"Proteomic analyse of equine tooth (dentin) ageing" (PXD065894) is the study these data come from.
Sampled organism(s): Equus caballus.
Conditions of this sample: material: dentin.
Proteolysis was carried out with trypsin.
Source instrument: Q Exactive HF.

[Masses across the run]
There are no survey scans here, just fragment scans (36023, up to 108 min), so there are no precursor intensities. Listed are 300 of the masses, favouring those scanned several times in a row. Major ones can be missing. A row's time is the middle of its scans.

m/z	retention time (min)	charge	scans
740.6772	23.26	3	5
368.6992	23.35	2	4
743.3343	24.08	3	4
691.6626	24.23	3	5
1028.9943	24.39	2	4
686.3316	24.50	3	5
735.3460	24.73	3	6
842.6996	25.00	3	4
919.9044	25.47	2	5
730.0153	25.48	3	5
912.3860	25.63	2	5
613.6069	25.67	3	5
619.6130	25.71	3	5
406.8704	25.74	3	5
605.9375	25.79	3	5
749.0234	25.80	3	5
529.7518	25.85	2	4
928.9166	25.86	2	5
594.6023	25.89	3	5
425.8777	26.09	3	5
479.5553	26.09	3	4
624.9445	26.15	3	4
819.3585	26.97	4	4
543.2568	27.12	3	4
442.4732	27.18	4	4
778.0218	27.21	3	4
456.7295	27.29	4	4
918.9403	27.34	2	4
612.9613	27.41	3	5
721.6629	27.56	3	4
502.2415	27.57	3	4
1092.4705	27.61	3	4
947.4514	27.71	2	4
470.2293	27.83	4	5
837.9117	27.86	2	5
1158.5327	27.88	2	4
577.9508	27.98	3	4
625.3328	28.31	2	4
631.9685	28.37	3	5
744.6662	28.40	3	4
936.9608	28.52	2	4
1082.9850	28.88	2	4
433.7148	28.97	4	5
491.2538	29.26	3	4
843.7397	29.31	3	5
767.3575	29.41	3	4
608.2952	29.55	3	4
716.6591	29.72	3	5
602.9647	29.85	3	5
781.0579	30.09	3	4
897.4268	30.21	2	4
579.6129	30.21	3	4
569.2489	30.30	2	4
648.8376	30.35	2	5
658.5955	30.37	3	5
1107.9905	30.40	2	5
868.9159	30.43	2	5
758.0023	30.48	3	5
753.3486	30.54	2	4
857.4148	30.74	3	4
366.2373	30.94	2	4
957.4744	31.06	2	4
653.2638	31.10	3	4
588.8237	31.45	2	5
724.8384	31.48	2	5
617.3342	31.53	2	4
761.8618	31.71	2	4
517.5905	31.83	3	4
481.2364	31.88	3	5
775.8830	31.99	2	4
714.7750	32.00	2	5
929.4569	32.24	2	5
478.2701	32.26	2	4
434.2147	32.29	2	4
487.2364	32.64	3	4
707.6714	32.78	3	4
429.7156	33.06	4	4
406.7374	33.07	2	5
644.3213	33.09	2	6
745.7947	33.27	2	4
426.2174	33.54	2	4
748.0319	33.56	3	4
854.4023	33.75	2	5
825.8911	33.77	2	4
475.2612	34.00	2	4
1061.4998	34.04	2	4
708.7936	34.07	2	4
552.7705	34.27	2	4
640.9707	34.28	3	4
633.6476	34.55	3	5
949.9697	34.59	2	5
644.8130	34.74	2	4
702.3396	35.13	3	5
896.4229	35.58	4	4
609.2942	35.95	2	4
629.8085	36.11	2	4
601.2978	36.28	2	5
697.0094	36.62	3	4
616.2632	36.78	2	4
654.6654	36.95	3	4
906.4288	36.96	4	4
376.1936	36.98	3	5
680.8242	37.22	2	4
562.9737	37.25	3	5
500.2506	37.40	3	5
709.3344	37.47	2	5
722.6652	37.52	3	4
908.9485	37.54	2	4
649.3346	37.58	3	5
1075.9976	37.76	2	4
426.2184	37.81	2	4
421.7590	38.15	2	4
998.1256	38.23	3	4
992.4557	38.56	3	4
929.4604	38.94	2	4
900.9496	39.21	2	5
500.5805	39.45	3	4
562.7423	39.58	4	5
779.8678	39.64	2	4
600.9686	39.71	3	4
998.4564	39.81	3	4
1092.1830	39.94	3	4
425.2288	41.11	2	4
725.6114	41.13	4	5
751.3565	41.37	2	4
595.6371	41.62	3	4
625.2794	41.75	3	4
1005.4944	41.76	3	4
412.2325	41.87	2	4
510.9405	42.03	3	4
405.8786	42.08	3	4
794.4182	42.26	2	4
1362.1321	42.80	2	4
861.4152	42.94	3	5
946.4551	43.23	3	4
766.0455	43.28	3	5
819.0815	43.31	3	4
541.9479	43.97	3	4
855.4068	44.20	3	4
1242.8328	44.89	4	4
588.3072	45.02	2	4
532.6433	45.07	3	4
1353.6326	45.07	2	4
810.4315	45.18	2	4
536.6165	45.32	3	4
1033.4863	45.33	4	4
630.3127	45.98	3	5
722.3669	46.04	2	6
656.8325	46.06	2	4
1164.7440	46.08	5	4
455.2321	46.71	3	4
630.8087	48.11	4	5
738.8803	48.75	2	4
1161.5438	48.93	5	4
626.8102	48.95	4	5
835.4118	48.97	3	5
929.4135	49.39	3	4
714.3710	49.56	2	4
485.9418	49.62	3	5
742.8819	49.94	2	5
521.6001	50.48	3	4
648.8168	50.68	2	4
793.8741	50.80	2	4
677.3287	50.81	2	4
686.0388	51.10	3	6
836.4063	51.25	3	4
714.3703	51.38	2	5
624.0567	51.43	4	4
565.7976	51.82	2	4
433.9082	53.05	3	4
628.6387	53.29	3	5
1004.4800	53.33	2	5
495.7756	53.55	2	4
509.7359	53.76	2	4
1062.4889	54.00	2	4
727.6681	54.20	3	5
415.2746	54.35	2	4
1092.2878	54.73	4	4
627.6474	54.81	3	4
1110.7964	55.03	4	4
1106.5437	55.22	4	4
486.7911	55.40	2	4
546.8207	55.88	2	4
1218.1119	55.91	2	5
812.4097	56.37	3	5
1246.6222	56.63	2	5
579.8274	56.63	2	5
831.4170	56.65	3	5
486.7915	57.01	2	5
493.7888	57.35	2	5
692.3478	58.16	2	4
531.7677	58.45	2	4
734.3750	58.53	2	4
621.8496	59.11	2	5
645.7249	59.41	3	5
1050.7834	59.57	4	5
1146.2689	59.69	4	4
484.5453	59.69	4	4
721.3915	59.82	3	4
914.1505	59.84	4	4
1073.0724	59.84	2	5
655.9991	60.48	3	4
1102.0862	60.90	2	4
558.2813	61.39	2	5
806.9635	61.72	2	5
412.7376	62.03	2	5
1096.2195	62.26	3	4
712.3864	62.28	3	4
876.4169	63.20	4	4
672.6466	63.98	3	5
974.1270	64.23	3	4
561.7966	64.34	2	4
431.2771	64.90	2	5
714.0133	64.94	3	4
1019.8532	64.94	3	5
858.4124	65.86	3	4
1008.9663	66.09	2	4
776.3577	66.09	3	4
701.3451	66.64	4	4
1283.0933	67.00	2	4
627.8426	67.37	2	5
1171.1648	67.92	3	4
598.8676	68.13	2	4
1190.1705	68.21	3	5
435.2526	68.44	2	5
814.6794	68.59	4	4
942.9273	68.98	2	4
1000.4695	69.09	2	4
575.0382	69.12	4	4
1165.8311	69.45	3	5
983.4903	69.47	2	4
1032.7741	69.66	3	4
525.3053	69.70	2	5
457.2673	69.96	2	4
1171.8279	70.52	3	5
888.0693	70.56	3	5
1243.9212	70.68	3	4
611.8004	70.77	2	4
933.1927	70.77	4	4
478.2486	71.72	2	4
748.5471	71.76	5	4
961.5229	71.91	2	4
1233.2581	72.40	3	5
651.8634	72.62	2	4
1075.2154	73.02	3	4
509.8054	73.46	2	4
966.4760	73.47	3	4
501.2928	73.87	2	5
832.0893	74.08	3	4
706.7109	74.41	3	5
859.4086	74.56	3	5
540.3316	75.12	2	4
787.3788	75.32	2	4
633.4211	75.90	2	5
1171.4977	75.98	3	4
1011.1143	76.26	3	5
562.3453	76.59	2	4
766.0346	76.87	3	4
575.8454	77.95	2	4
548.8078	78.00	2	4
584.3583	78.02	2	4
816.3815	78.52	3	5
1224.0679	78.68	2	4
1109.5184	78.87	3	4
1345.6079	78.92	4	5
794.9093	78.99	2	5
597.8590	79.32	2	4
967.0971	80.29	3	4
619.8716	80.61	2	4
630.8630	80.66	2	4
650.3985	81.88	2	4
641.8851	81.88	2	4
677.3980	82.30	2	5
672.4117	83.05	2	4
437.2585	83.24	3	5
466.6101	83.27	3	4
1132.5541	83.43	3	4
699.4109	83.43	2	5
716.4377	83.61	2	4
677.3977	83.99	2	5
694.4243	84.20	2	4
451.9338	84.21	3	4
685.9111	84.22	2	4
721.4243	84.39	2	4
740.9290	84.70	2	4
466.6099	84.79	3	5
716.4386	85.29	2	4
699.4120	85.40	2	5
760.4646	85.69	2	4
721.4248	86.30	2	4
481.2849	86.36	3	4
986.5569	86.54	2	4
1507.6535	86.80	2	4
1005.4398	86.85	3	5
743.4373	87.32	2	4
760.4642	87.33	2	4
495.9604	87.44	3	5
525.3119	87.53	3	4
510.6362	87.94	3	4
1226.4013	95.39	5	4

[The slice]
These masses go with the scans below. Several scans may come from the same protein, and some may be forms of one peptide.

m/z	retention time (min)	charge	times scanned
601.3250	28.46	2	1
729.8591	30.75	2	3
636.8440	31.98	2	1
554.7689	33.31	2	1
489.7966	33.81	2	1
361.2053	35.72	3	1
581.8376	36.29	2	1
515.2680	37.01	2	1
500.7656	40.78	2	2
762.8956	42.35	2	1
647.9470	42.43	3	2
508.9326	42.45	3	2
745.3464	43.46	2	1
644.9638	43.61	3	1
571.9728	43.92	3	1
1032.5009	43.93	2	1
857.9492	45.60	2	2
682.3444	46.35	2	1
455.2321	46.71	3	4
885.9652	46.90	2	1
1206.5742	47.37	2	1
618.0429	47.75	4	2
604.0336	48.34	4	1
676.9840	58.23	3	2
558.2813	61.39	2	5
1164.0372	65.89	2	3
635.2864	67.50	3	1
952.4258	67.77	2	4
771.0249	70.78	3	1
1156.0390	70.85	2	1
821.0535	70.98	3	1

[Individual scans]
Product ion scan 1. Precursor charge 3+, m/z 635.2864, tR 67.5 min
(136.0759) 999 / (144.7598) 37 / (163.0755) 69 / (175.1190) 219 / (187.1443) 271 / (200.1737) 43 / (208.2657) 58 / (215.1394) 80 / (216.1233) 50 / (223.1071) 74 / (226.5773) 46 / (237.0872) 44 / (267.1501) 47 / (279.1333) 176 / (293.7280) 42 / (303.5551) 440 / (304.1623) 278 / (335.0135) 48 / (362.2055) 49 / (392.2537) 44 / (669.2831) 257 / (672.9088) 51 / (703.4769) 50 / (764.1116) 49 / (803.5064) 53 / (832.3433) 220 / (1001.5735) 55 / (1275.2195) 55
Peak identities: 136.08 (imm. Y), 304.16 (y2), 187.14 (a2), 669.28 (y5), 832.34 (y6), 175.12 (y1), 215.14 (b2), 362.21 (b3)
Proposed peptides: {"TLFFVGDEYYSYDER": "90%"}
Source protein: Matrix metallopeptidase 20 (MMP20, F7BFH0)

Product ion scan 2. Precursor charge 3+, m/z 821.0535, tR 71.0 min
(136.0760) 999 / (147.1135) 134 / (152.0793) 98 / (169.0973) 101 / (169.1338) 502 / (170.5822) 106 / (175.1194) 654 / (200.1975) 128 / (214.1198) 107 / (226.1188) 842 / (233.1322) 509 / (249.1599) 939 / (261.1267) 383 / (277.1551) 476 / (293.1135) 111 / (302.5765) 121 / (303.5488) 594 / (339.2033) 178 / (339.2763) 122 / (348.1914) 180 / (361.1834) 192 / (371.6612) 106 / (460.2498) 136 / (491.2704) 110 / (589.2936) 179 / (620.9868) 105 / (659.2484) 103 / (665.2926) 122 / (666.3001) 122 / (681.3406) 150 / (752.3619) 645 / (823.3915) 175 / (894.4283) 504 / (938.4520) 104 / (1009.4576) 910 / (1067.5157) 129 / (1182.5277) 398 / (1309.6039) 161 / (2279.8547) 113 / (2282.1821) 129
Peak identities: 136.08 (imm. Y), 1009.46 (y9), 226.12 (int PQ), 175.12 (y1), 752.36 (y6), 233.13 (a2), 894.43 (y8), 261.13 (b2), 361.18 (y3), 589.29 (y5), 339.20 (int PQL), 823.39 (y7), 1309.60 (y12), 460.25 (y4), 665.29 (b6-H2O), 293.11 (int YE), 214.12 (int NV)
Proposed peptides: {"M[Oxidation]ITSSFPQLMSNVDAAYEVADR": "90%"}
Source protein: Matrix metallopeptidase 20 (MMP20, F7BFH0)

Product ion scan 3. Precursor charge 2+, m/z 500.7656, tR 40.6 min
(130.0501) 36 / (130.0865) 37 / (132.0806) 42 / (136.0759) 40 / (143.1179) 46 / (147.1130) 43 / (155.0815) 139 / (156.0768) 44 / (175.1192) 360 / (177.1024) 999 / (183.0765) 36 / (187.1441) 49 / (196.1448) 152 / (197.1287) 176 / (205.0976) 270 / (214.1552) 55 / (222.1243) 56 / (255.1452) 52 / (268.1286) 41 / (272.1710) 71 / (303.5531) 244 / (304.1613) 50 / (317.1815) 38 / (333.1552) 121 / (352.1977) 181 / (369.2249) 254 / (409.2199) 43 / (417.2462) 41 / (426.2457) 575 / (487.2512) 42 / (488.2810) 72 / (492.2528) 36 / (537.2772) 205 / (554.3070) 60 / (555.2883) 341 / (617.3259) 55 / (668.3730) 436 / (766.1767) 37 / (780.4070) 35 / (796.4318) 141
Peak identities: 177.10 (a2), 426.25 (y4), 668.37 (y6), 175.12 (y1), 555.29 (y5), 205.10 (b2), 369.22 (y3), 352.20 (y3-NH3), 796.43 (y7), 155.08 (int GP), 333.16 (b3), 272.17 (y2), 255.15 (y2-NH3), 409.22 (y4-NH3), 492.25 (precursor-NH3^2+)
Proposed peptides: {"GFQIQ[Deamidated]GPPR": "98%"}
Source protein: Matrix metallopeptidase 20 (MMP20, F7BFH0)

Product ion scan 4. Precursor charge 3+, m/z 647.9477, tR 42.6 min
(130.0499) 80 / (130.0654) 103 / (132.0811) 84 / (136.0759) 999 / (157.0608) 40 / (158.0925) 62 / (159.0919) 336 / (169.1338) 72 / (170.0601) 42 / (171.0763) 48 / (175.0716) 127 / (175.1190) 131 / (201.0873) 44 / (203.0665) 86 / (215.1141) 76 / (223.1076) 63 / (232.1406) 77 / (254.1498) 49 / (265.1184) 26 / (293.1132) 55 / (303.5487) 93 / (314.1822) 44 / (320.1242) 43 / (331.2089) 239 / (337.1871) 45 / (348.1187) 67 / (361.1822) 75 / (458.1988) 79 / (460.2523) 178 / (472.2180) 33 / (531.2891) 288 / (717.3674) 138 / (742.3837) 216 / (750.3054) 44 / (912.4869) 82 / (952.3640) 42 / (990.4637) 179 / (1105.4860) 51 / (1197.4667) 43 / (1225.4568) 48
Peak identities: 136.08 (imm. Y), 159.09 (imm. W), 531.29 (y5), 331.21 (y3), 990.46 (y9), 460.25 (y4), 717.37 (y6), 175.12 (y1), 175.07 (a2), 203.07 (b2), 458.20 (int GERN[Deamidated]), 232.14 (y2), 215.11 (y2-NH3), 348.12 (b3-H2O), 158.09 (y1-NH3), 293.11 (int YE), 1105.49 (y10), 1225.46 (b11), 201.09 (int AE), 314.18 (y3-NH3), 1197.47 (a11), 952.36 (b8), 472.22 (int EGER), 265.12 (int YE-CO)
Proposed peptides: {"DSYEGERN[Deamidated]GSEWAEVGR": "98%"}
Source protein: Dentin sialophosphoprotein (DSPP, F7BYK3)

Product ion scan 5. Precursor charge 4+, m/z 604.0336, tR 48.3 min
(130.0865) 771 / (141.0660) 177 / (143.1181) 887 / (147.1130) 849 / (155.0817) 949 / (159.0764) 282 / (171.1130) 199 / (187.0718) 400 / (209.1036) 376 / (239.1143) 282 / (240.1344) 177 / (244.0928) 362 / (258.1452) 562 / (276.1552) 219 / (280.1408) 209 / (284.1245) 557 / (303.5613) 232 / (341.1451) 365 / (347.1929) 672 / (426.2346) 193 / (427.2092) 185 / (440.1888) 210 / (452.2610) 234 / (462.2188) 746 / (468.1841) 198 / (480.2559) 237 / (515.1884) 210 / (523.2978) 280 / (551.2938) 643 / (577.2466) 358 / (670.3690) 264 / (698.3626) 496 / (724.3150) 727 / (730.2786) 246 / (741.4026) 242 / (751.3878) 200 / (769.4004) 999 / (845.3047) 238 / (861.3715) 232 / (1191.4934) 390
Peak identities: 769.40 (b8), 155.08 (int PG), 143.12 (int GL-CO), 147.11 (y1), 130.09 (y1-NH3), 462.22 (y4), 724.32 (y6), 347.19 (y3), 551.29 (b6), 258.15 (y2-H2O), 284.12 (int PGE), 698.36 (b7), 187.07 (int GE), 1191.49 (y11), 209.10 (int AH), 341.15 (int PGEG), 244.09 (int GEG), 577.25 (y5), 239.11 (int TH), 159.08 (b2), 523.30 (a6), 670.37 (a7), 741.40 (a8), 480.26 (b5), 452.26 (a5), 861.37 (y7), 276.16 (y2), 515.19 (int HFDN[Deamidated]), 280.14 (int AHA), 751.39 (b8-H2O), 171.11 (int GL), 427.21 (int AHAF), 141.07 (b2-H2O)
Proposed peptides: {"GTLAHAFAPGEGLGGDTHFDN[Deamidated]AEK": "99%"}
Source protein: Matrix metallopeptidase 20 (MMP20, F7BFH0)

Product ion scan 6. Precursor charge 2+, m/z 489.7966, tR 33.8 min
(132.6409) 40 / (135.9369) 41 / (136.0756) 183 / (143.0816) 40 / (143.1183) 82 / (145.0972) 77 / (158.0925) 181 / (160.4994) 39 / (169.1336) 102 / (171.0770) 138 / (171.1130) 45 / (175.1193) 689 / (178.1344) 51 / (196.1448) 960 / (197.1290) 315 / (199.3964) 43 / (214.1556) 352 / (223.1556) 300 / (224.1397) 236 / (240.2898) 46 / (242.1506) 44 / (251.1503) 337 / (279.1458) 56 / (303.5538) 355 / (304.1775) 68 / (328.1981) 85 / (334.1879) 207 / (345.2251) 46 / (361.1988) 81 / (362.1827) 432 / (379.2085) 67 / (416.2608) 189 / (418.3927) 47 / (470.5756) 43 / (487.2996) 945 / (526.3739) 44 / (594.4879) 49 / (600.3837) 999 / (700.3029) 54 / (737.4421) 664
Peak identities: 600.38 (y6), 487.30 (y5), 175.12 (y1), 737.44 (y7), 362.18 (b3-NH3), 214.16 (a2), 251.15 (int IH), 223.16 (int IH-CO), 224.14 (b2-H2O), 416.26 (y4), 158.09 (y1-NH3), 328.20 (y3-NH3), 143.12 (int GI-CO), 361.20 (b3-H2O), 379.21 (b3), 345.23 (y3), 171.11 (int GI), 242.15 (b2), 143.08 (int AA)
Proposed peptides: {"QIHLAAGIR": "99%"}
Source protein: Matrix metallopeptidase 20 (MMP20, F7BFH0)

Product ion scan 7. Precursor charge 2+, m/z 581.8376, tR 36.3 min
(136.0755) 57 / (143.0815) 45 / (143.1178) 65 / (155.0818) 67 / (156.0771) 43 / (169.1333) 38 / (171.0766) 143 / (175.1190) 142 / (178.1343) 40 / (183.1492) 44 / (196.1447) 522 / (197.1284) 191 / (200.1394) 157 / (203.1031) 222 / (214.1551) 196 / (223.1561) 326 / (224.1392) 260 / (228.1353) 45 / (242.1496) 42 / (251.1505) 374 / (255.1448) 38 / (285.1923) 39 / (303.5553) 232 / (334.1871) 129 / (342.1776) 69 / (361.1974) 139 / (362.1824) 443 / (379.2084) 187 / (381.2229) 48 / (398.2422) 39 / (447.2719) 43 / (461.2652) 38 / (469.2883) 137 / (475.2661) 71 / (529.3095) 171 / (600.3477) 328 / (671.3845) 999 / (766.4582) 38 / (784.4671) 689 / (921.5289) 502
Compared with scan 6, this peptide measures about 184.08 Da heavier. Shared peaks include scan 6's b2 and b3. Moved by the same mass: that scan's y3 to 529.31 (y5 here), y4 to 600.35 (y6 here), y5 to 671.38 (y7 here), y6 to 784.47 (y8 here), y7 to 921.53 (y9 here).
Peak identities: 671.38 (y7), 784.47 (y8), 921.53 (y9), 362.18 (b3-NH3), 251.15 (int IH), 600.35 (y6), 223.16 (int IH-CO), 224.14 (b2-H2O), 203.10 (y2), 214.16 (a2), 379.21 (b3), 529.31 (y5), 361.20 (b3-H2O), 475.27 (b4-NH3), 342.18 (y3-NH3), 143.08 (int AA), 242.15 (b2), 461.27 (y9^2+), 766.46 (y8-H2O)
Proposed peptides: {"QIHLAAGIRPS": "99%"}
Source protein: Matrix metallopeptidase 20 (MMP20, F7BFH0)

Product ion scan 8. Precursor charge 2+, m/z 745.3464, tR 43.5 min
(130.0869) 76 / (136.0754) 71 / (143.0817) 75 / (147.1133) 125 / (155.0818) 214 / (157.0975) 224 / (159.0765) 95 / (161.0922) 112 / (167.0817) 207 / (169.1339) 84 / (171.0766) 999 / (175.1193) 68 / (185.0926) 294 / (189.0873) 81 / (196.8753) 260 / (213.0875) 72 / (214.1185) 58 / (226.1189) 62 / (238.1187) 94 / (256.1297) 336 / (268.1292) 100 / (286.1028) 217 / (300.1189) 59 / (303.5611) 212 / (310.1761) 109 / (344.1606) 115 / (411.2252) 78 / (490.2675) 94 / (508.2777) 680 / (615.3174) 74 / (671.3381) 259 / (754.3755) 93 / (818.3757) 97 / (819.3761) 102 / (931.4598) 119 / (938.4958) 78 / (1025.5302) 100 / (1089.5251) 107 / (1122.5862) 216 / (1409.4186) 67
Peak identities: 171.08 (b2-H2O), 508.28 (y4), 256.13 (int PSA), 185.09 (int PS), 671.34 (y5), 157.10 (int PS-CO), 286.10 (b3-H2O), 1122.59 (y10-CH4SO), 167.08 (int PS-H2O), 147.11 (y1), 931.46 (y7), 161.09 (a2), 310.18 (y2), 1089.53 (y9), 819.38 (y6 M+1), 1025.53 (y9-CH4SO), 818.38 (y6), 159.08 (int SA), 238.12 (int PSA-H2O), 490.27 (y4-H2O), 754.38 (y6-CH4SO), 189.09 (b2), 938.50 (y8-CH4SO), 411.23 (y3), 130.09 (y1-NH3), 213.09 (int DP), 136.08 (imm. Y), 300.12 (int DPS)
Proposed peptides: {"STDPSALM[Oxidation]YPTYK": "99%"}
Source protein: Matrix metallopeptidase 20 (MMP20, F7BFH0)

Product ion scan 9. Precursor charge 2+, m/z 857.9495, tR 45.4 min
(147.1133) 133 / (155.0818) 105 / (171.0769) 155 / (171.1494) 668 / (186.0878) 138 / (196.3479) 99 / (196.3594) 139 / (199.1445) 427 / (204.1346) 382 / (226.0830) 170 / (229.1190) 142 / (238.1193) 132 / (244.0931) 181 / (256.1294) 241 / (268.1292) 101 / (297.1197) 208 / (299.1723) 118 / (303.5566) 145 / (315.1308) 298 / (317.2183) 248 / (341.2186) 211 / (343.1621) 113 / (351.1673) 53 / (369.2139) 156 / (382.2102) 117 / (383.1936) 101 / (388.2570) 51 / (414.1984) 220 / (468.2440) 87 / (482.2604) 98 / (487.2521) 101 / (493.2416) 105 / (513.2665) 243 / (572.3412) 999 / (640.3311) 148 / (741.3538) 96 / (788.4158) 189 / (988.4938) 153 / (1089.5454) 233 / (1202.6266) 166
Peak identities: 572.34 (y6), 171.15 (a2), 199.14 (b2), 204.13 (y2), 315.13 (int ENA), 317.22 (y3), 513.27 (b5), 256.13 (int PSA), 1089.55 (y11), 414.20 (int VENA), 297.12 (int ENA-H2O), 788.42 (y8), 244.09 (int EN), 226.08 (int EN-H2O), 1202.63 (y12), 369.21 (int PSAI), 988.49 (y10), 229.12 (int VE), 186.09 (int NA), 147.11 (y1), 238.12 (int PSA-H2O), 299.17 (int NAL), 343.16 (int VEN), 388.26 (y4)
Proposed peptides: {"VVENALTEASQ[Deamidated]PSAIGK": "98%"}
Source protein: Dentin sialophosphoprotein (DSPP, F7BYK3)

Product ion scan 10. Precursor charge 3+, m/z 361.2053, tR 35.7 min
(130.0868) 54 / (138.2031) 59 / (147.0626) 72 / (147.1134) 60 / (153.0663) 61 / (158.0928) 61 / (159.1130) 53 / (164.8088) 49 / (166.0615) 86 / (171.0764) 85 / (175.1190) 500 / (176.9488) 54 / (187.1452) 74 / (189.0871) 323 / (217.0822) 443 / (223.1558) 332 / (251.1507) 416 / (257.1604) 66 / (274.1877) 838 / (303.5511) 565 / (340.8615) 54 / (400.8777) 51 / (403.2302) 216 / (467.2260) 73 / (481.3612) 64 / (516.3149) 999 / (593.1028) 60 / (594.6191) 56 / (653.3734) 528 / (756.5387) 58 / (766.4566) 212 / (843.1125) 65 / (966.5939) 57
Peak identities: 516.31 (y4), 274.19 (y2), 653.37 (y5), 175.12 (y1), 217.08 (int SE), 251.15 (int LH), 223.16 (int LH-CO), 189.09 (int SE-CO), 403.23 (y3), 766.46 (y6), 467.23 (int SELH), 257.16 (y2-NH3), 158.09 (y1-NH3), 159.11 (a2)
Proposed peptides: {"VSELHLEVR": "99%"}
Source protein: Protein kinase C and casein kinase substrate in neurons 2 (PACSIN2, A0A9L0T362)

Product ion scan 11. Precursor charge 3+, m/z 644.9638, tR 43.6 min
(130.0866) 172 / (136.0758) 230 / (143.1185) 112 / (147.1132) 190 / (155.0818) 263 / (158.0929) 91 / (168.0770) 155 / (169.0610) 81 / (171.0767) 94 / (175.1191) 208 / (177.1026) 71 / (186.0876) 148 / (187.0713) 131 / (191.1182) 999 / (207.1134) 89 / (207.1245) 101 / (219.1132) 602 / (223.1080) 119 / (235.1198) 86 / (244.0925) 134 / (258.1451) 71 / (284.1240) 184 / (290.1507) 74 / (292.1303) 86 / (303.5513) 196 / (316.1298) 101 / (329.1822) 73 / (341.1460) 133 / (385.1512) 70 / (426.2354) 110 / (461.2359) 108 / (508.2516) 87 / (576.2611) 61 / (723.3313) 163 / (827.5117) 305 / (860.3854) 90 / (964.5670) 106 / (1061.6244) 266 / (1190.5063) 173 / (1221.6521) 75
Peak identities: 191.12 (a2), 219.11 (b2), 155.08 (int PG), 147.11 (y1), 284.12 (int PGE), 1190.51 (y11), 130.09 (y1-NH3), 723.33 (y6), 186.09 (int NA), 244.09 (int GEG), 341.15 (int PGEG), 187.07 (int GE), 461.24 (y4), 158.09 (int NA-CO), 860.39 (y7), 169.06 (int GE-H2O), 290.15 (b3), 329.18 (y3-H2O), 258.15 (y2-H2O), 576.26 (y5)
Proposed peptides: {"AFAPGEGLGGDTHFDNAEK": "90%"}
Source protein: Matrix metallopeptidase 20 (MMP20, F7BFH0)

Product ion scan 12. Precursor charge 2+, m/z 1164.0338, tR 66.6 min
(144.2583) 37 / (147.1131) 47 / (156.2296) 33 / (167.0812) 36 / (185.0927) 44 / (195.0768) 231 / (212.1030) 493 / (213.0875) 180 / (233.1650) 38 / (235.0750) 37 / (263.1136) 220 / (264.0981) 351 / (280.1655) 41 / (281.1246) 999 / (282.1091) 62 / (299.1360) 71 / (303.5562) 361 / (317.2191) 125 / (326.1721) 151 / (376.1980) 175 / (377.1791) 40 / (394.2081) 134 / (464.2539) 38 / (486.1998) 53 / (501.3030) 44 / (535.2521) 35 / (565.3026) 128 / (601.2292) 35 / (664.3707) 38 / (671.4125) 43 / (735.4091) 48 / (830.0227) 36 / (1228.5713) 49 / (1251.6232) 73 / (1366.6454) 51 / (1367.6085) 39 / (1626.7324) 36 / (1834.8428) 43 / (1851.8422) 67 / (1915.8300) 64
Peak identities: 281.12 (b3-H2O), 212.10 (b2), 195.08 (b2-NH3), 213.09 (int PD), 326.17 (int IPD), 394.21 (b4-H2O), 565.30 (y5), 317.22 (y3), 1251.62 (y13-CH4SO), 299.14 (b3), 1851.84 (y18-CH4SO), 1915.83 (y18), 282.11 (b3-NH3), 486.20 (int PDLC[Carbamidomethyl]), 1366.65 (y14-CH4SO), 735.41 (y7), 147.11 (y1), 185.09 (int PS), 501.30 (y5-CH4SO), 671.41 (y7-CH4SO), 664.37 (y6), 464.25 (y4), 167.08 (int PS-H2O), 601.23 (int PDLC[Carbamidomethyl]D)
Proposed peptides: {"NPSIPDLC[Carbamidomethyl]DSGSSFDAVTM[Oxidation]LGK": "90%"}
Source protein: Matrix metallopeptidase 20 (MMP20, F7BFH0)

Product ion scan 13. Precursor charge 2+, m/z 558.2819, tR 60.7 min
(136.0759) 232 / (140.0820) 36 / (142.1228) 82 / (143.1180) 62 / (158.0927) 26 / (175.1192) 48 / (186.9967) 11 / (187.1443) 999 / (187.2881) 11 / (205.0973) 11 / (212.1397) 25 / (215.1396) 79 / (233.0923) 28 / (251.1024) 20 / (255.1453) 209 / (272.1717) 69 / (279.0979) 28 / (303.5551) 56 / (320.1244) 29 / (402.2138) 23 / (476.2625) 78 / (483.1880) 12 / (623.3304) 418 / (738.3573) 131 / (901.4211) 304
Peak identities: 187.14 (a2), 623.33 (y5), 901.42 (y7), 136.08 (imm. Y), 255.15 (y2-NH3), 738.36 (y6), 215.14 (b2), 476.26 (y4), 272.17 (y2), 175.12 (y1), 320.12 (int DFG), 279.10 (int YD), 158.09 (y1-NH3), 402.21 (y3-NH3), 251.10 (int YD-CO), 483.19 (int YDFG), 205.10 (int FG)
Proposed peptides: {"TIYDFGFPR": "99%"}
Source protein: Matrix metallopeptidase 20 (MMP20, F7BFH0)

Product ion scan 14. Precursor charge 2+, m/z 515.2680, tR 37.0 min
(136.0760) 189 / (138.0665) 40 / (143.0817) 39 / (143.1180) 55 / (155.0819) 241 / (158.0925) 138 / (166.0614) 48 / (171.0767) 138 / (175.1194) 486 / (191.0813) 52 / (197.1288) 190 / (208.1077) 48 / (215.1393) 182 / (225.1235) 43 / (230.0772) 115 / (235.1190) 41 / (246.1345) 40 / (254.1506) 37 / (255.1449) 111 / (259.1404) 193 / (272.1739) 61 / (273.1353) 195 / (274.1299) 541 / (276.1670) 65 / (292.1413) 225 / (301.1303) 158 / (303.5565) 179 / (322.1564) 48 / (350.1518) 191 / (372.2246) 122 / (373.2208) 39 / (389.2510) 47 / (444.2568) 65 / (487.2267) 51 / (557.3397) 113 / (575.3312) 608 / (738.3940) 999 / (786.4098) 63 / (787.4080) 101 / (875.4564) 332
Peak identities: 738.39 (y5), 575.33 (y4), 274.13 (b3-H2O), 175.12 (y1), 875.46 (y6), 155.08 (b2), 292.14 (b3), 273.14 (int HY-CO), 259.14 (y2-NH3), 350.15 (int YW), 197.13 (int IT-H2O), 136.08 (imm. Y), 215.14 (int IT), 301.13 (int HY), 158.09 (y1-NH3), 372.22 (y3-NH3), 276.17 (y2), 322.16 (int YW-CO), 389.25 (y3), 235.12 (int PH)
Proposed peptides: {"GPHYWITR": "99%"}
Source protein: Matrix metallopeptidase 20 (MMP20, F7BFH0)

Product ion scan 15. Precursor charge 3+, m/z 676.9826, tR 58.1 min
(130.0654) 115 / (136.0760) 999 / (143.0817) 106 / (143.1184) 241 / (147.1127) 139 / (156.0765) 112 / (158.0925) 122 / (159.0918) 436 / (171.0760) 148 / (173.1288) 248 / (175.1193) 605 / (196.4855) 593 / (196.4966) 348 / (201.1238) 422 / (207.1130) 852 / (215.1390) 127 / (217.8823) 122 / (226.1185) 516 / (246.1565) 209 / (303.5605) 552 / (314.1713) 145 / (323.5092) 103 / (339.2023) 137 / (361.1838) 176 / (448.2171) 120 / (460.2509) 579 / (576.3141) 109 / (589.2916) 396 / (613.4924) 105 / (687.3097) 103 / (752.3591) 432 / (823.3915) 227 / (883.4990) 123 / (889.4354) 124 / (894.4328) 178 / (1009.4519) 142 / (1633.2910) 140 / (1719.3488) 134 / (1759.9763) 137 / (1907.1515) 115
Against scan 2, the neutral mass is about 432.21 Da lighter. Shared peaks include that scan's y1, y3, y4, y5, y6, y7, y8 and y9.
Peak identities: 136.08 (imm. Y), 207.11 (a2), 175.12 (y1), 460.25 (y4), 226.12 (int PQ), 752.36 (y6), 589.29 (y5), 823.39 (y7), 894.43 (y8), 361.18 (y3), 1009.45 (y9), 339.20 (int PQL), 158.09 (y1-NH3), 143.08 (int AA), 687.31 (int PQLM[Oxidation]SN)
Proposed peptides: {"SFPQLM[Oxidation]SNVDAAYEVADR": "70%", "SFP[Oxidation]QLMSNVDAAYEVADR": "20%"}
Source protein: Matrix metallopeptidase 20 (MMP20, F7BFH0)

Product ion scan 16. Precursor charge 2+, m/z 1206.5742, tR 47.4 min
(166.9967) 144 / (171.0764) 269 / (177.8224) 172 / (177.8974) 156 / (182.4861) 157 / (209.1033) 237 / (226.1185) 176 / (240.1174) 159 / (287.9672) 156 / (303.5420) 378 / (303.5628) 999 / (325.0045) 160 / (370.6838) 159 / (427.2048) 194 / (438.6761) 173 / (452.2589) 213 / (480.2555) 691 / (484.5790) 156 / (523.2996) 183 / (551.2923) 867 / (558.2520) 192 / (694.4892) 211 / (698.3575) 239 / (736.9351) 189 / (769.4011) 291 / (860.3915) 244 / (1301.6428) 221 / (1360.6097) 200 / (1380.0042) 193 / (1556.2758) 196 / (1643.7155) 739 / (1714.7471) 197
Compared with scan 5, this peptide measures about 0.97 Da lighter. The peaks in common include scan 5's b5, b6, b7 and b8. Shifted by that mass: scan 5's y7 to 860.39.
Peak identities: 551.29 (b6), 1643.72 (y16), 480.26 (b5), 769.40 (b8), 860.39 (y7), 698.36 (b7), 209.10 (int AH), 452.26 (a5), 1360.61 (y13), 1714.75 (y17), 427.20 (int AHAF), 558.25 (y5-H2O), 523.30 (a6), 226.12 (int APG)
Proposed peptides: {"GTLAHAFAPGEGLGGDTHFDNAEK": "90%"}
Source protein: Matrix metallopeptidase 20 (MMP20, F7BFH0)

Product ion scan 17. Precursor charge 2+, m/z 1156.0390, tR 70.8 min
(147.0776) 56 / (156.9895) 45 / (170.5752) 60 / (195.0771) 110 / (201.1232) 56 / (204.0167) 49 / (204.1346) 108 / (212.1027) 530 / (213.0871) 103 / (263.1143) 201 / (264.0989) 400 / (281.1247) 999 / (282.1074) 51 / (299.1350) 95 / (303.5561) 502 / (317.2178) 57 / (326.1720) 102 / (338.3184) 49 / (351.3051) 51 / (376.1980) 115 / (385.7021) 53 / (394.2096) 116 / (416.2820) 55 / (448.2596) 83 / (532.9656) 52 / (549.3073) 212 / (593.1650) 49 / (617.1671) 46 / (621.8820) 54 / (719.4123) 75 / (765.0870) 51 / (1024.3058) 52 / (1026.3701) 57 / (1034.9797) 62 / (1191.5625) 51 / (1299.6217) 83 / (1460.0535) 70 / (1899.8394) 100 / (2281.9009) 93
Compared with scan 12, this peptide measures about 15.99 Da lighter. Shared peaks include that scan's b2, b3 and y3. Moved by the same mass: scan 12's y4 to 448.26, y5 to 549.31, y7 to 719.41, y18 to 1899.84.
Peak identities: 281.12 (b3-H2O), 212.10 (b2), 549.31 (y5), 394.21 (b4-H2O), 195.08 (b2-NH3), 204.13 (y2), 213.09 (int PD), 326.17 (int IPD), 1899.84 (y18), 299.14 (b3), 1299.62 (y13), 448.26 (y4), 719.41 (y7), 317.22 (y3), 201.12 (int SI), 282.11 (b3-NH3)
Proposed peptides: {"NPSIPDLC[Carbamidomethyl]DSGSSFDAVTMLGK": "90%"}
Source protein: Matrix metallopeptidase 20 (MMP20, F7BFH0)

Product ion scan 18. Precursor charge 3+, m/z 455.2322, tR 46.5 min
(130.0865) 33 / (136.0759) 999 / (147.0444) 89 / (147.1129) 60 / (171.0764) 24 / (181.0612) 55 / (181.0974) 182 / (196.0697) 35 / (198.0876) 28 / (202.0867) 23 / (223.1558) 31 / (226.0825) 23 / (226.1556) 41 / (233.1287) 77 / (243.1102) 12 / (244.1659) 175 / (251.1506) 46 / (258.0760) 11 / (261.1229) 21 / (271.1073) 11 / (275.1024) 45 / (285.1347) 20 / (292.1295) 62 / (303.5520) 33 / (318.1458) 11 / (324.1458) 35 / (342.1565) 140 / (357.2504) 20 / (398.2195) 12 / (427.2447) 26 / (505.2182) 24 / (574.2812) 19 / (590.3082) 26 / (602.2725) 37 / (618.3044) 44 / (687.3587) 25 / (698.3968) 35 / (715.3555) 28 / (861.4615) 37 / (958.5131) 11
Peak identities: 136.08 (imm. Y), 244.17 (y2), 342.16 (int GFH), 233.13 (int PY-CO), 292.13 (b2), 147.11 (y1), 251.15 (int HL), 275.10 (b2-NH3), 226.16 (y2-H2O), 602.27 (int PYGFH), 861.46 (y7), 698.40 (y6), 130.09 (y1-NH3), 223.16 (int HL-CO), 715.36 (int PYGFHL), 505.22 (int YGFH), 261.12 (int PY), 357.25 (y3), 285.13 (int FH), 398.22 (int FHL), 243.11 (int QN), 958.51 (y8), 318.15 (int PYG)
Proposed peptides: {"YQNPYGFHLPK": "99%"}
Source protein: Matrix metallopeptidase 20 (MMP20, F7BFH0)

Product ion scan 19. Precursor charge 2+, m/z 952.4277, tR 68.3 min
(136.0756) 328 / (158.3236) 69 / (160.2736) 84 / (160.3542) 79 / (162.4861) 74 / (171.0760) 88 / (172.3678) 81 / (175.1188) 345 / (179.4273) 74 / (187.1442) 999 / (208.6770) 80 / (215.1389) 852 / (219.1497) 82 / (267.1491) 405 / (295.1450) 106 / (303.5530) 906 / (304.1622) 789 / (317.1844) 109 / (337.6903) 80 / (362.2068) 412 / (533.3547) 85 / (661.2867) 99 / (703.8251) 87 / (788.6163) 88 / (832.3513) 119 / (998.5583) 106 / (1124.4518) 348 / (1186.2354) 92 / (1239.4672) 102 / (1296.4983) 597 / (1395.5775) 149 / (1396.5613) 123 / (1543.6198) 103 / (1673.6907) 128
Same neutral mass as scan 1, in a different charge state. Shared peaks include that scan's b2, b3, y1, y2 and y6.
Peak identities: 187.14 (a2), 215.14 (b2), 304.16 (y2), 1296.50 (y10), 362.21 (b3), 267.15 (int FF-CO), 1124.45 (y8), 175.12 (y1), 136.08 (imm. Y), 1395.58 (y11), 832.35 (y6), 295.15 (int FF), 1239.47 (y9)
Proposed peptides: {"TLFFVGDEYYSYDER": "99%"}
Source protein: Matrix metallopeptidase 20 (MMP20, F7BFH0)

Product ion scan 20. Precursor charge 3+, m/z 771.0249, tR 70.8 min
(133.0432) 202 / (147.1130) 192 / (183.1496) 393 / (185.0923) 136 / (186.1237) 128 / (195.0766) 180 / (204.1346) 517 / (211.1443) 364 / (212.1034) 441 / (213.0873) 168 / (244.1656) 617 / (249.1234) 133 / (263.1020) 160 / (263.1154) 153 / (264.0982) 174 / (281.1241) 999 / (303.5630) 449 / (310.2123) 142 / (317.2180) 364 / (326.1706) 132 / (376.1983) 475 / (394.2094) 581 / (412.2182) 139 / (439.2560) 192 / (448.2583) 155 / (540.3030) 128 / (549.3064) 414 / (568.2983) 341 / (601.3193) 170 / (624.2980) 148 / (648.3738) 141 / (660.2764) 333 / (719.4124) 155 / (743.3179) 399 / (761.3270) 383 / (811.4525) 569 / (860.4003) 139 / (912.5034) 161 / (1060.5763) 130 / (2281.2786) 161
The same neutral mass as scan 17, in a different charge state and at about the same time. Recurring here: that scan's b2, y2, y3, y4, y5 and y7.
Peak identities: 281.12 (b3-H2O), 394.21 (b4-H2O), 204.13 (y2), 212.10 (b2), 549.31 (y5), 317.22 (y3), 133.04 (imm. C(cam)), 147.11 (y1), 439.26 (int IPDL), 195.08 (b2-NH3), 448.26 (y4), 719.41 (y7), 624.30 (b6), 648.37 (y6), 412.22 (b4), 326.17 (int IPD), 186.12 (y2-H2O)
Proposed peptides: {"NPSIPDLC[Carbamidomethyl]DSGSSFDAVTMLGK": "90%"}
Source protein: Matrix metallopeptidase 20 (MMP20, F7BFH0)

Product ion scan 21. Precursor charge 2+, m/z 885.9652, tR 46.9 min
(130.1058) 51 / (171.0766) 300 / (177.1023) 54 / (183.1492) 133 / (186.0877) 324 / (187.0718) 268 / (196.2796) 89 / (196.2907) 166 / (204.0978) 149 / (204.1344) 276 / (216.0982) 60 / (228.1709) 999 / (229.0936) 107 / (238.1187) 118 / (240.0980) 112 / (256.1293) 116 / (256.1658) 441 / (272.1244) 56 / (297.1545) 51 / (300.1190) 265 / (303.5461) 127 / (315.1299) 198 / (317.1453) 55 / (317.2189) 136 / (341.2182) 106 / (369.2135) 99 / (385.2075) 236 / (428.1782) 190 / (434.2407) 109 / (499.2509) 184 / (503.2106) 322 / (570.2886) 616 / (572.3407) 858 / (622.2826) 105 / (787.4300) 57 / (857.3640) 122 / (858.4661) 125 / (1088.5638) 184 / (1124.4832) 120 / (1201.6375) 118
Compared with scan 9, this peptide measures about 56.03 Da heavier. Recurring here: that scan's y2, y3 and y6.
Peak identities: 228.17 (a2), 572.34 (y6), 570.29 (b5), 256.17 (b2), 186.09 (int NA), 204.13 (y2), 385.21 (b3), 315.13 (int ENA), 499.25 (b4), 1088.56 (y11), 317.22 (y3), 858.47 (y9), 238.12 (int PSA-H2O), 1201.64 (y12), 256.13 (int PSA), 369.21 (int PSAI), 216.10 (int SQ), 787.43 (y8)
Proposed peptides: {"[Carbamidomethyl]-VVENALTEASQPSAIGK": "75%", "none of these": "25%"}
Source protein: Dentin sialophosphoprotein (DSPP, F7BYK3), if the peptide is right

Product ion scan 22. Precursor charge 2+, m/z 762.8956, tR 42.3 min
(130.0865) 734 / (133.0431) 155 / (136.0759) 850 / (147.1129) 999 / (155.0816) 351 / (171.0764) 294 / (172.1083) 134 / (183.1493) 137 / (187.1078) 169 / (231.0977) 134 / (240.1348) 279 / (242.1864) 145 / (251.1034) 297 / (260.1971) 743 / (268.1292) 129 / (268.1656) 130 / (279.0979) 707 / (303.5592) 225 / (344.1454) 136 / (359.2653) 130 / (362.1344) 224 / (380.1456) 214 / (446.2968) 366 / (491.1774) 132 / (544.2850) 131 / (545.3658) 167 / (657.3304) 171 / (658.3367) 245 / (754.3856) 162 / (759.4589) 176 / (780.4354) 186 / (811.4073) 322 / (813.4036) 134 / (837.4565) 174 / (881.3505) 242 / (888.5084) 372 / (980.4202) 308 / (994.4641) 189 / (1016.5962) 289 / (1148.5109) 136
Peak identities: 147.11 (y1), 136.08 (imm. Y), 260.20 (y2), 130.09 (y1-NH3), 279.10 (b2), 888.51 (y8), 446.30 (y4), 980.42 (b8), 251.10 (a2), 1016.60 (y9), 881.35 (b7), 362.13 (b3-H2O), 380.15 (b3), 759.46 (y7), 187.11 (int VS), 545.37 (y5), 754.39 (precursor-NH3^2+), 242.19 (y2-H2O), 1148.51 (b10-H2O), 344.15 (int EDV), 231.10 (int TE), 491.18 (b4-H2O), 359.27 (y3)
Proposed peptides: {"YDTEKEDVVSVLK": "99%"}
Source protein: Matrix metallopeptidase 20 (MMP20, F7BFH0)

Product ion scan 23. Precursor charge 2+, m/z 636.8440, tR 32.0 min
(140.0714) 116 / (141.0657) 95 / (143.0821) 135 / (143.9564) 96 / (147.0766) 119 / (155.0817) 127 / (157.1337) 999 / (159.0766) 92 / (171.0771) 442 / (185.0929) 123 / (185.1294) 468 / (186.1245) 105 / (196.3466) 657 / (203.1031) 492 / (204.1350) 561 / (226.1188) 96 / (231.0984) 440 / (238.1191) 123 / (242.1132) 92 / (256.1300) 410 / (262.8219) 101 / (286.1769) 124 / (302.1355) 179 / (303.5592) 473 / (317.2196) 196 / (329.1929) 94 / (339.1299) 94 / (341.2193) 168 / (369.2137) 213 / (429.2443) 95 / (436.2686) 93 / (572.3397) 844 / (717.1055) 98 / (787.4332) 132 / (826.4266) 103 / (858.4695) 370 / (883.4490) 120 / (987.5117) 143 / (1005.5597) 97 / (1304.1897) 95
Relative to scan 9, the neutral mass is about 442.21 Da lighter. Shared peaks include that scan's y2, y3 and y6.
Peak identities: 157.13 (a2), 572.34 (y6), 204.14 (y2), 185.13 (b2), 256.13 (int PSA), 858.47 (y9), 369.21 (int PSAI), 317.22 (y3), 302.14 (int TEA), 987.51 (y10), 787.43 (y8), 286.18 (b3), 238.12 (int PSA-H2O), 186.12 (y2-H2O)
Proposed peptides: {"ALTEASQPSAIGK": "99%"}
Source protein: Dentin sialophosphoprotein (DSPP, F7BYK3)

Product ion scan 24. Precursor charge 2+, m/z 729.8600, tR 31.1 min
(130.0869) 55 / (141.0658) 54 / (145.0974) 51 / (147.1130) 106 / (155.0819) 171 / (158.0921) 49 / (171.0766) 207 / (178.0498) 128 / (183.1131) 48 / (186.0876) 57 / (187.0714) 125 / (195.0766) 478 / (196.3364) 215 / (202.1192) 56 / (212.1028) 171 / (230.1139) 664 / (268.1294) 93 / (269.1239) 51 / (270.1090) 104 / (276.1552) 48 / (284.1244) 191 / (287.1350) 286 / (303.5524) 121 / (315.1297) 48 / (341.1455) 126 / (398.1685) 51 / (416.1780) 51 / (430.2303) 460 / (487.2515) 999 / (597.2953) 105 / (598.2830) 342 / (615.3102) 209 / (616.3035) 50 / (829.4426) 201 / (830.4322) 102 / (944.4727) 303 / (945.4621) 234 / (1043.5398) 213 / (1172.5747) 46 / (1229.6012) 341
Peak identities: 487.25 (y5), 230.11 (b2), 430.23 (y4), 598.28 (y6-NH3), 1229.60 (y12), 944.47 (y9), 287.14 (b3), 1043.54 (y10), 615.31 (y6), 829.44 (y8), 284.12 (int PGE), 212.10 (b2-H2O), 155.08 (int GP), 341.15 (int GPGE), 187.07 (int GE), 147.11 (y1), 597.30 (y6-H2O), 270.11 (b3-NH3), 186.09 (int QG), 202.12 (a2), 130.09 (y1-NH3), 416.18 (b4), 398.17 (b4-H2O), 269.12 (b3-H2O), 158.09 (int QG-CO), 276.16 (y2), 315.13 (int QGE), 1172.57 (y11)
Proposed peptides: {"TQGEVDTIQGPGEK": "99%"}
Source protein: Dentin sialophosphoprotein (DSPP, F7BYK3)

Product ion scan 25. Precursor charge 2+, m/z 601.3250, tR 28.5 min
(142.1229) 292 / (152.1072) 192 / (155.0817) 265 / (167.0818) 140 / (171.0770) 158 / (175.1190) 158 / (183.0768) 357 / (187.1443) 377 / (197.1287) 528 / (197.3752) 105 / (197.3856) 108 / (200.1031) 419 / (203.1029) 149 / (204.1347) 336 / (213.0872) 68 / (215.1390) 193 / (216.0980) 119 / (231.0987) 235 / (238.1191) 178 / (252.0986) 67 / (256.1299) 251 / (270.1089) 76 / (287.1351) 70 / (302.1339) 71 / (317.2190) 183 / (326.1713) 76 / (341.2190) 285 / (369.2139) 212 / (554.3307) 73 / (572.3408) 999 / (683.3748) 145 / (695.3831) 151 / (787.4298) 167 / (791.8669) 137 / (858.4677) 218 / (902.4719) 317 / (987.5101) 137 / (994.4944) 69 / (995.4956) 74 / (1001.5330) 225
Compared with scan 23, this peptide measures about 71.04 Da lighter. The peaks in common include scan 23's y2, y3, y6, y8, y9 and y10. Moved by the same mass: that scan's b3 to 215.14 (b2 here).
Peak identities: 572.34 (y6), 197.13 (b2-H2O), 187.14 (a2), 204.13 (y2), 256.13 (int PSA), 231.10 (int TE), 858.47 (y9), 369.21 (int PSAI), 215.14 (b2), 317.22 (y3), 238.12 (int PSA-H2O), 787.43 (y8), 203.10 (int TE-CO), 683.37 (y7-NH3), 987.51 (y10), 216.10 (int SQ), 326.17 (b3-H2O), 554.33 (y6-H2O), 302.13 (int TEA), 287.14 (int ASQ), 213.09 (int TE-H2O)
Proposed peptides: {"LTEASQPSAIGK": "99%"}
Source protein: Dentin sialophosphoprotein (DSPP, F7BYK3)

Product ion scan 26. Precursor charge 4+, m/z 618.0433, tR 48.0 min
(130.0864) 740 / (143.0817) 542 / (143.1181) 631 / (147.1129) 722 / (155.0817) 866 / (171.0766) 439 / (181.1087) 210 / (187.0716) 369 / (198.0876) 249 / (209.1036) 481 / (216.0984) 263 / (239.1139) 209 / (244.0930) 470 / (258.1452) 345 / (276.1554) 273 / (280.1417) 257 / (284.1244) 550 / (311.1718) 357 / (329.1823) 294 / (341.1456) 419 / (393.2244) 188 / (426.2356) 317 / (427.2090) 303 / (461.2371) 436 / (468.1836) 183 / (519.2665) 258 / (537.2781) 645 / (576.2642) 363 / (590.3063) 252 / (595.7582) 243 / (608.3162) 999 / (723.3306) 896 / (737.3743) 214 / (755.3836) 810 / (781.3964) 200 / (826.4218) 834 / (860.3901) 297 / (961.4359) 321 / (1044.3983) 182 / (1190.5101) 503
Compared with scan 16, this peptide measures about 57.01 Da heavier. Shared peaks include that scan's y7. Moved by the same mass: that scan's b5 to 537.28, b6 to 608.32, b7 to 755.38, b8 to 826.42.
Peak identities: 608.32 (b6), 723.33 (y6), 155.08 (int PG), 826.42 (b8), 755.38 (b7), 130.09 (y1-NH3), 147.11 (y1), 537.28 (b5), 284.12 (int PGE), 1190.51 (y11), 209.10 (int AH), 244.09 (int GEG), 461.24 (y4), 341.15 (int PGEG), 187.07 (int GE), 576.26 (y5), 311.17 (b3-H2O), 258.15 (y2-H2O), 961.44 (y8), 427.21 (int AHAF), 860.39 (y7), 329.18 (b3), 276.16 (y2), 216.10 (b2), 519.27 (b5-H2O), 280.14 (int AHA), 590.31 (b6-H2O), 198.09 (b2-H2O), 595.76 (y11^2+), 737.37 (b7-H2O), 181.11 (int AH-CO), 239.11 (int TH), 393.22 (int LAHA)
Proposed peptides: {"[Carbamidomethyl]-GTLAHAFAPGEGLGGDTHFDNAEK": "75%", "none of these": "25%"}
Source protein: Matrix metallopeptidase 20 (MMP20, F7BFH0), if the peptide is right

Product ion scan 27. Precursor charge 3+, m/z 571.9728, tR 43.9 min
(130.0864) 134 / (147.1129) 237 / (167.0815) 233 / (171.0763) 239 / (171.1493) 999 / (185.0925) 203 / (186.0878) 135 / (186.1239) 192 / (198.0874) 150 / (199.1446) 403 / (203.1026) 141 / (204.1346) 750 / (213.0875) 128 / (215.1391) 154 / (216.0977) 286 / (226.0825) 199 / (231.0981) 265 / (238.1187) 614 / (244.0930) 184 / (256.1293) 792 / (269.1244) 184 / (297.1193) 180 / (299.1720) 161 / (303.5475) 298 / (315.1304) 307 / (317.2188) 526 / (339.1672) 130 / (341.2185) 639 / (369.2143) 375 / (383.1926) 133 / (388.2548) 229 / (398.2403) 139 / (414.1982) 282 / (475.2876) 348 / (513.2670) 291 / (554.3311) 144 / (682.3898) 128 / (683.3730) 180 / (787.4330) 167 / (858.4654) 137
Relative to scan 9, the neutral mass is about 0.99 Da lighter. Shared peaks include scan 9's b2, b5, y1, y2, y3 and y4. Moved by the same mass: scan 9's y8 to 787.43.
Peak identities: 171.15 (a2), 256.13 (int PSA), 204.13 (y2), 238.12 (int PSA-H2O), 317.22 (y3), 199.14 (b2), 369.21 (int PSAI), 475.29 (y5), 315.13 (int ENA), 513.27 (b5), 216.10 (int SQ), 414.20 (int VENA), 231.10 (int TE), 147.11 (y1), 167.08 (int PS-H2O), 388.25 (y4), 185.09 (int PS), 226.08 (int EN-H2O), 186.12 (y2-H2O), 244.09 (int EN), 297.12 (int ENA-H2O), 683.37 (y7-NH3), 787.43 (y8), 299.17 (int NAL), 215.14 (int LT), 198.09 (int SQ-H2O), 554.33 (y6-H2O), 203.10 (int TE-CO), 858.47 (y9), 186.09 (int NA), 130.09 (y1-NH3), 213.09 (int TE-H2O), 682.39 (y7-H2O)
Proposed peptides: {"VVENALTEASQPSAIGK": "99%"}
Source protein: Dentin sialophosphoprotein (DSPP, F7BYK3)

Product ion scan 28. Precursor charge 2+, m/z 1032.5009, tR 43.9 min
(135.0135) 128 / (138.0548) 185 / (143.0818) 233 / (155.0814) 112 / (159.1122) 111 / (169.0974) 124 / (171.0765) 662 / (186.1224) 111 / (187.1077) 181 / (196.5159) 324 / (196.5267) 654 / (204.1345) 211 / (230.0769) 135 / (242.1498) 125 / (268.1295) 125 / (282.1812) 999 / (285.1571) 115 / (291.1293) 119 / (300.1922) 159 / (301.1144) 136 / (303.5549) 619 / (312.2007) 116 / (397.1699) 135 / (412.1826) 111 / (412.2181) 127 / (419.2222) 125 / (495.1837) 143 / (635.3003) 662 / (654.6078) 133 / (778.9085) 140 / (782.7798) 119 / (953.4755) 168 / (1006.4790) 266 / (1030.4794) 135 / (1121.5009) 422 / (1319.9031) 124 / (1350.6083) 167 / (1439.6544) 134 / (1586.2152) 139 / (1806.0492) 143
Peak identities: 282.18 (b3-H2O), 635.30 (y6), 1121.50 (y11), 1006.48 (y10), 204.13 (y2), 187.11 (b2), 1350.61 (y14), 300.19 (b3), 301.11 (int DNA), 419.22 (y4), 169.10 (b2-H2O), 159.11 (a2), 186.12 (y2-H2O)
Proposed peptides: {"VSIIDNAGTAN[Deamidated]GSNISENTGK at M+1": "85%", "none of these": "15%"}
Source protein: Dentin sialophosphoprotein (DSPP, F7BYK3)

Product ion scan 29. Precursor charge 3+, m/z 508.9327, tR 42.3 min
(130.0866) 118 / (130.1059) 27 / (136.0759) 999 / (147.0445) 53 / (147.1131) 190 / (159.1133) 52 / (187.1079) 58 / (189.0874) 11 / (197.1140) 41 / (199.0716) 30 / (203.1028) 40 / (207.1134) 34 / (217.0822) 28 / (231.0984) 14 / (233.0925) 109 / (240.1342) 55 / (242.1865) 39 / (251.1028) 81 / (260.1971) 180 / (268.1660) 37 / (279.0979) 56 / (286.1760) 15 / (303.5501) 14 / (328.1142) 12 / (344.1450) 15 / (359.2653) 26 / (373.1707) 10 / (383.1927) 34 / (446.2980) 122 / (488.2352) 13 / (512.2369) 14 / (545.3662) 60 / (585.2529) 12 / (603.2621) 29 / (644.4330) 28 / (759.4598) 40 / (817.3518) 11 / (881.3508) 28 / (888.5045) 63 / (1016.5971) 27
Same neutral mass as scan 22, at another charge and at about the same time. Shared peaks include scan 22's y1, y2, y3, y4, y5, y7, y8 and y9.
Peak identities: 136.08 (imm. Y), 147.11 (y1), 260.20 (y2), 446.30 (y4), 130.09 (y1-NH3), 251.10 (a2), 888.50 (y8), 545.37 (y5), 187.11 (int VS), 279.10 (b2), 159.11 (int VS-CO), 759.46 (y7), 203.10 (int TE-CO), 242.19 (y2-H2O), 268.17 (int VVS-H2O), 199.07 (int DT-H2O), 217.08 (int DT), 644.43 (y6), 881.35 (b7), 1016.60 (y9), 359.27 (y3), 344.15 (int EDV), 286.18 (int VVS), 231.10 (int TE), 488.24 (int TEKE), 189.09 (int DT-CO), 373.17 (int KED)
Proposed peptides: {"YDTEKEDVVSVLK": "99%"}
Source protein: Matrix metallopeptidase 20 (MMP20, F7BFH0)

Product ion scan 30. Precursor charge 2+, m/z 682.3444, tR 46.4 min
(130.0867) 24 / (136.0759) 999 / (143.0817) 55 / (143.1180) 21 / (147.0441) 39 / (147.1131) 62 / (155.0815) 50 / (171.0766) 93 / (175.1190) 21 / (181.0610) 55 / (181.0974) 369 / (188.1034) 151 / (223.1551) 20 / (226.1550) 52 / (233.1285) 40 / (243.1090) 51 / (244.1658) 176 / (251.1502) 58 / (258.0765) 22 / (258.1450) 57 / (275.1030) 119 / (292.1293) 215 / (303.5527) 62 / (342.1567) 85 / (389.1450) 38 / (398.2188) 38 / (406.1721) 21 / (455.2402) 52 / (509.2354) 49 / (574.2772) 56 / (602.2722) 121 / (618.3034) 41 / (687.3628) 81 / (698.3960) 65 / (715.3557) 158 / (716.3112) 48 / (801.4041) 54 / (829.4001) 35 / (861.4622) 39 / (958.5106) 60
Same neutral mass as scan 18, at another charge and at about the same time. The peaks in common include that scan's b2, y1, y2, y6, y7 and y8.
Peak identities: 136.08 (imm. Y), 292.13 (b2), 244.17 (y2), 715.36 (int PYGFHL), 602.27 (int PYGFH), 275.10 (b2-NH3), 342.16 (int GFH), 698.40 (y6), 147.11 (y1), 958.51 (y8), 251.15 (int HL), 226.16 (y2-H2O), 455.24 (int GFHL), 243.11 (int QN), 861.46 (y7), 398.22 (int FHL), 389.15 (b3-NH3), 130.09 (y1-NH3), 406.17 (b3), 223.16 (int HL-CO)
Proposed peptides: {"YQNPYGFHLPK": "99%"}
Source protein: Matrix metallopeptidase 20 (MMP20, F7BFH0)

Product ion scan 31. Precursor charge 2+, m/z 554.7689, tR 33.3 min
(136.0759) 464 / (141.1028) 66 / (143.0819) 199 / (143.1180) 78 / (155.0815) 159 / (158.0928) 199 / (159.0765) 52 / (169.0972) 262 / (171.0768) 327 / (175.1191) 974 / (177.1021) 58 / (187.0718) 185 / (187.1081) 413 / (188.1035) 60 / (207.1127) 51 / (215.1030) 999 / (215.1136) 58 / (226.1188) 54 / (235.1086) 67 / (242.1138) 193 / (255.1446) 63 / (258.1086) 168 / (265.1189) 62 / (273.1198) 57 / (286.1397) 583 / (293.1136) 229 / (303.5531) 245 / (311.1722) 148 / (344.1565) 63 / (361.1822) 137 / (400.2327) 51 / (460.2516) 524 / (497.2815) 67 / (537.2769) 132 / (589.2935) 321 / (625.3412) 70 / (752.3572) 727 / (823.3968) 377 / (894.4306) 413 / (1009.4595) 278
Against scan 2, this peptide measures about 1352.62 Da lighter. The peaks in common include that scan's y1, y3, y4, y5, y6, y7, y8 and y9.
Peak identities: 215.10 (b2), 175.12 (y1), 752.36 (y6), 286.14 (b3), 460.25 (y4), 136.08 (imm. Y), 894.43 (y8), 187.11 (a2), 823.40 (y7), 589.29 (y5), 1009.46 (y9), 293.11 (int YE), 158.09 (y1-NH3), 143.08 (int AA), 187.07 (int DA), 258.11 (int DAA), 361.18 (y3), 235.11 (int AY), 344.16 (y3-NH3), 265.12 (int YE-CO), 273.12 (y2-NH3), 159.08 (int DA-CO), 207.11 (int AY-CO)
Proposed peptides: {"VDAAYEVADR": "99%"}
Source protein: Matrix metallopeptidase 20 (MMP20, F7BFH0)

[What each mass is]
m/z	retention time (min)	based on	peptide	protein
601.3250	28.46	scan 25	LTEASQPSAIGK	DSPP
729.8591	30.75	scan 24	TQGEVDTIQGPGEK	DSPP
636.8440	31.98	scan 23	ALTEASQPSAIGK	DSPP
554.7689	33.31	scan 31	VDAAYEVADR	MMP20
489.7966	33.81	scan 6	QIHLAAGIR	MMP20
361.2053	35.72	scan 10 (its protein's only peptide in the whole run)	VSELHLEVR	PACSIN2 (rests on one peptide)
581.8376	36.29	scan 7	QIHLAAGIRPS	MMP20
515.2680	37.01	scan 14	GPHYWITR	MMP20
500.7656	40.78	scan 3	GFQIQ[Deamidated]GPPR	MMP20
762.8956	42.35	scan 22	YDTEKEDVVSVLK	MMP20
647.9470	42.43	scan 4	DSYEGERN[Deamidated]GSEWAEVGR	DSPP
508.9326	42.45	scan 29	YDTEKEDVVSVLK	MMP20
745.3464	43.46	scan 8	STDPSALM[Oxidation]YPTYK	MMP20
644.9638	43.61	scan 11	AFAPGEGLGGDTHFDNAEK	MMP20
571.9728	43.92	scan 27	VVENALTEASQPSAIGK	DSPP
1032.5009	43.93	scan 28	VSIIDNAGTAN[Deamidated]GSNISENTGK at M+1	DSPP
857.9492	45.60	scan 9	VVENALTEASQ[Deamidated]PSAIGK	DSPP
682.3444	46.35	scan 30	YQNPYGFHLPK	MMP20
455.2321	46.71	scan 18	YQNPYGFHLPK	MMP20
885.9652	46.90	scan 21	[Carbamidomethyl]-VVENALTEASQPSAIGK (uncertain)	DSPP, if the peptide is right
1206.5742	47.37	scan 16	GTLAHAFAPGEGLGGDTHFDNAEK	MMP20
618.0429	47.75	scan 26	[Carbamidomethyl]-GTLAHAFAPGEGLGGDTHFDNAEK (uncertain)	MMP20, if the peptide is right
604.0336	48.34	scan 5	GTLAHAFAPGEGLGGDTHFDN[Deamidated]AEK	MMP20
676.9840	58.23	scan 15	SFPQLM[Oxidation]SNVDAAYEVADR (site uncertain)	MMP20
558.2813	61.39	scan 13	TIYDFGFPR	MMP20
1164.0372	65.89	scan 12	NPSIPDLC[Carbamidomethyl]DSGSSFDAVTM[Oxidation]LGK	MMP20
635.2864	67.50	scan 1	TLFFVGDEYYSYDER	MMP20
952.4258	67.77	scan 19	TLFFVGDEYYSYDER	MMP20
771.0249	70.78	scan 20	NPSIPDLC[Carbamidomethyl]DSGSSFDAVTMLGK	MMP20
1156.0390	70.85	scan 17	NPSIPDLC[Carbamidomethyl]DSGSSFDAVTMLGK	MMP20
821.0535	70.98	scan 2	M[Oxidation]ITSSFPQLMSNVDAAYEVADR	MMP20

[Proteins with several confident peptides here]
- Scans 1, 2, 3, 5, 6, 7, 8, 11, 12, 13, 14, 15, 16, 17, 18, 19, 20, 22, 29, 30 and 31: 15 peptides of Matrix metallopeptidase 20 (MMP20, F7BFH0). These scans cover residues 187-210, 237-260, 289-310, 324-356, 364-389, 406-420 and 464-476 of its 483 residues. Scan 26 may belong here too.
- Scans 4, 9, 23, 24, 25, 27 and 28: 6 peptides of Dentin sialophosphoprotein (DSPP, F7BYK3). These scans cover residues 42-58, 108-128, 326-342 and 389-402 of its 1110 residues. Scan 21 may belong here too.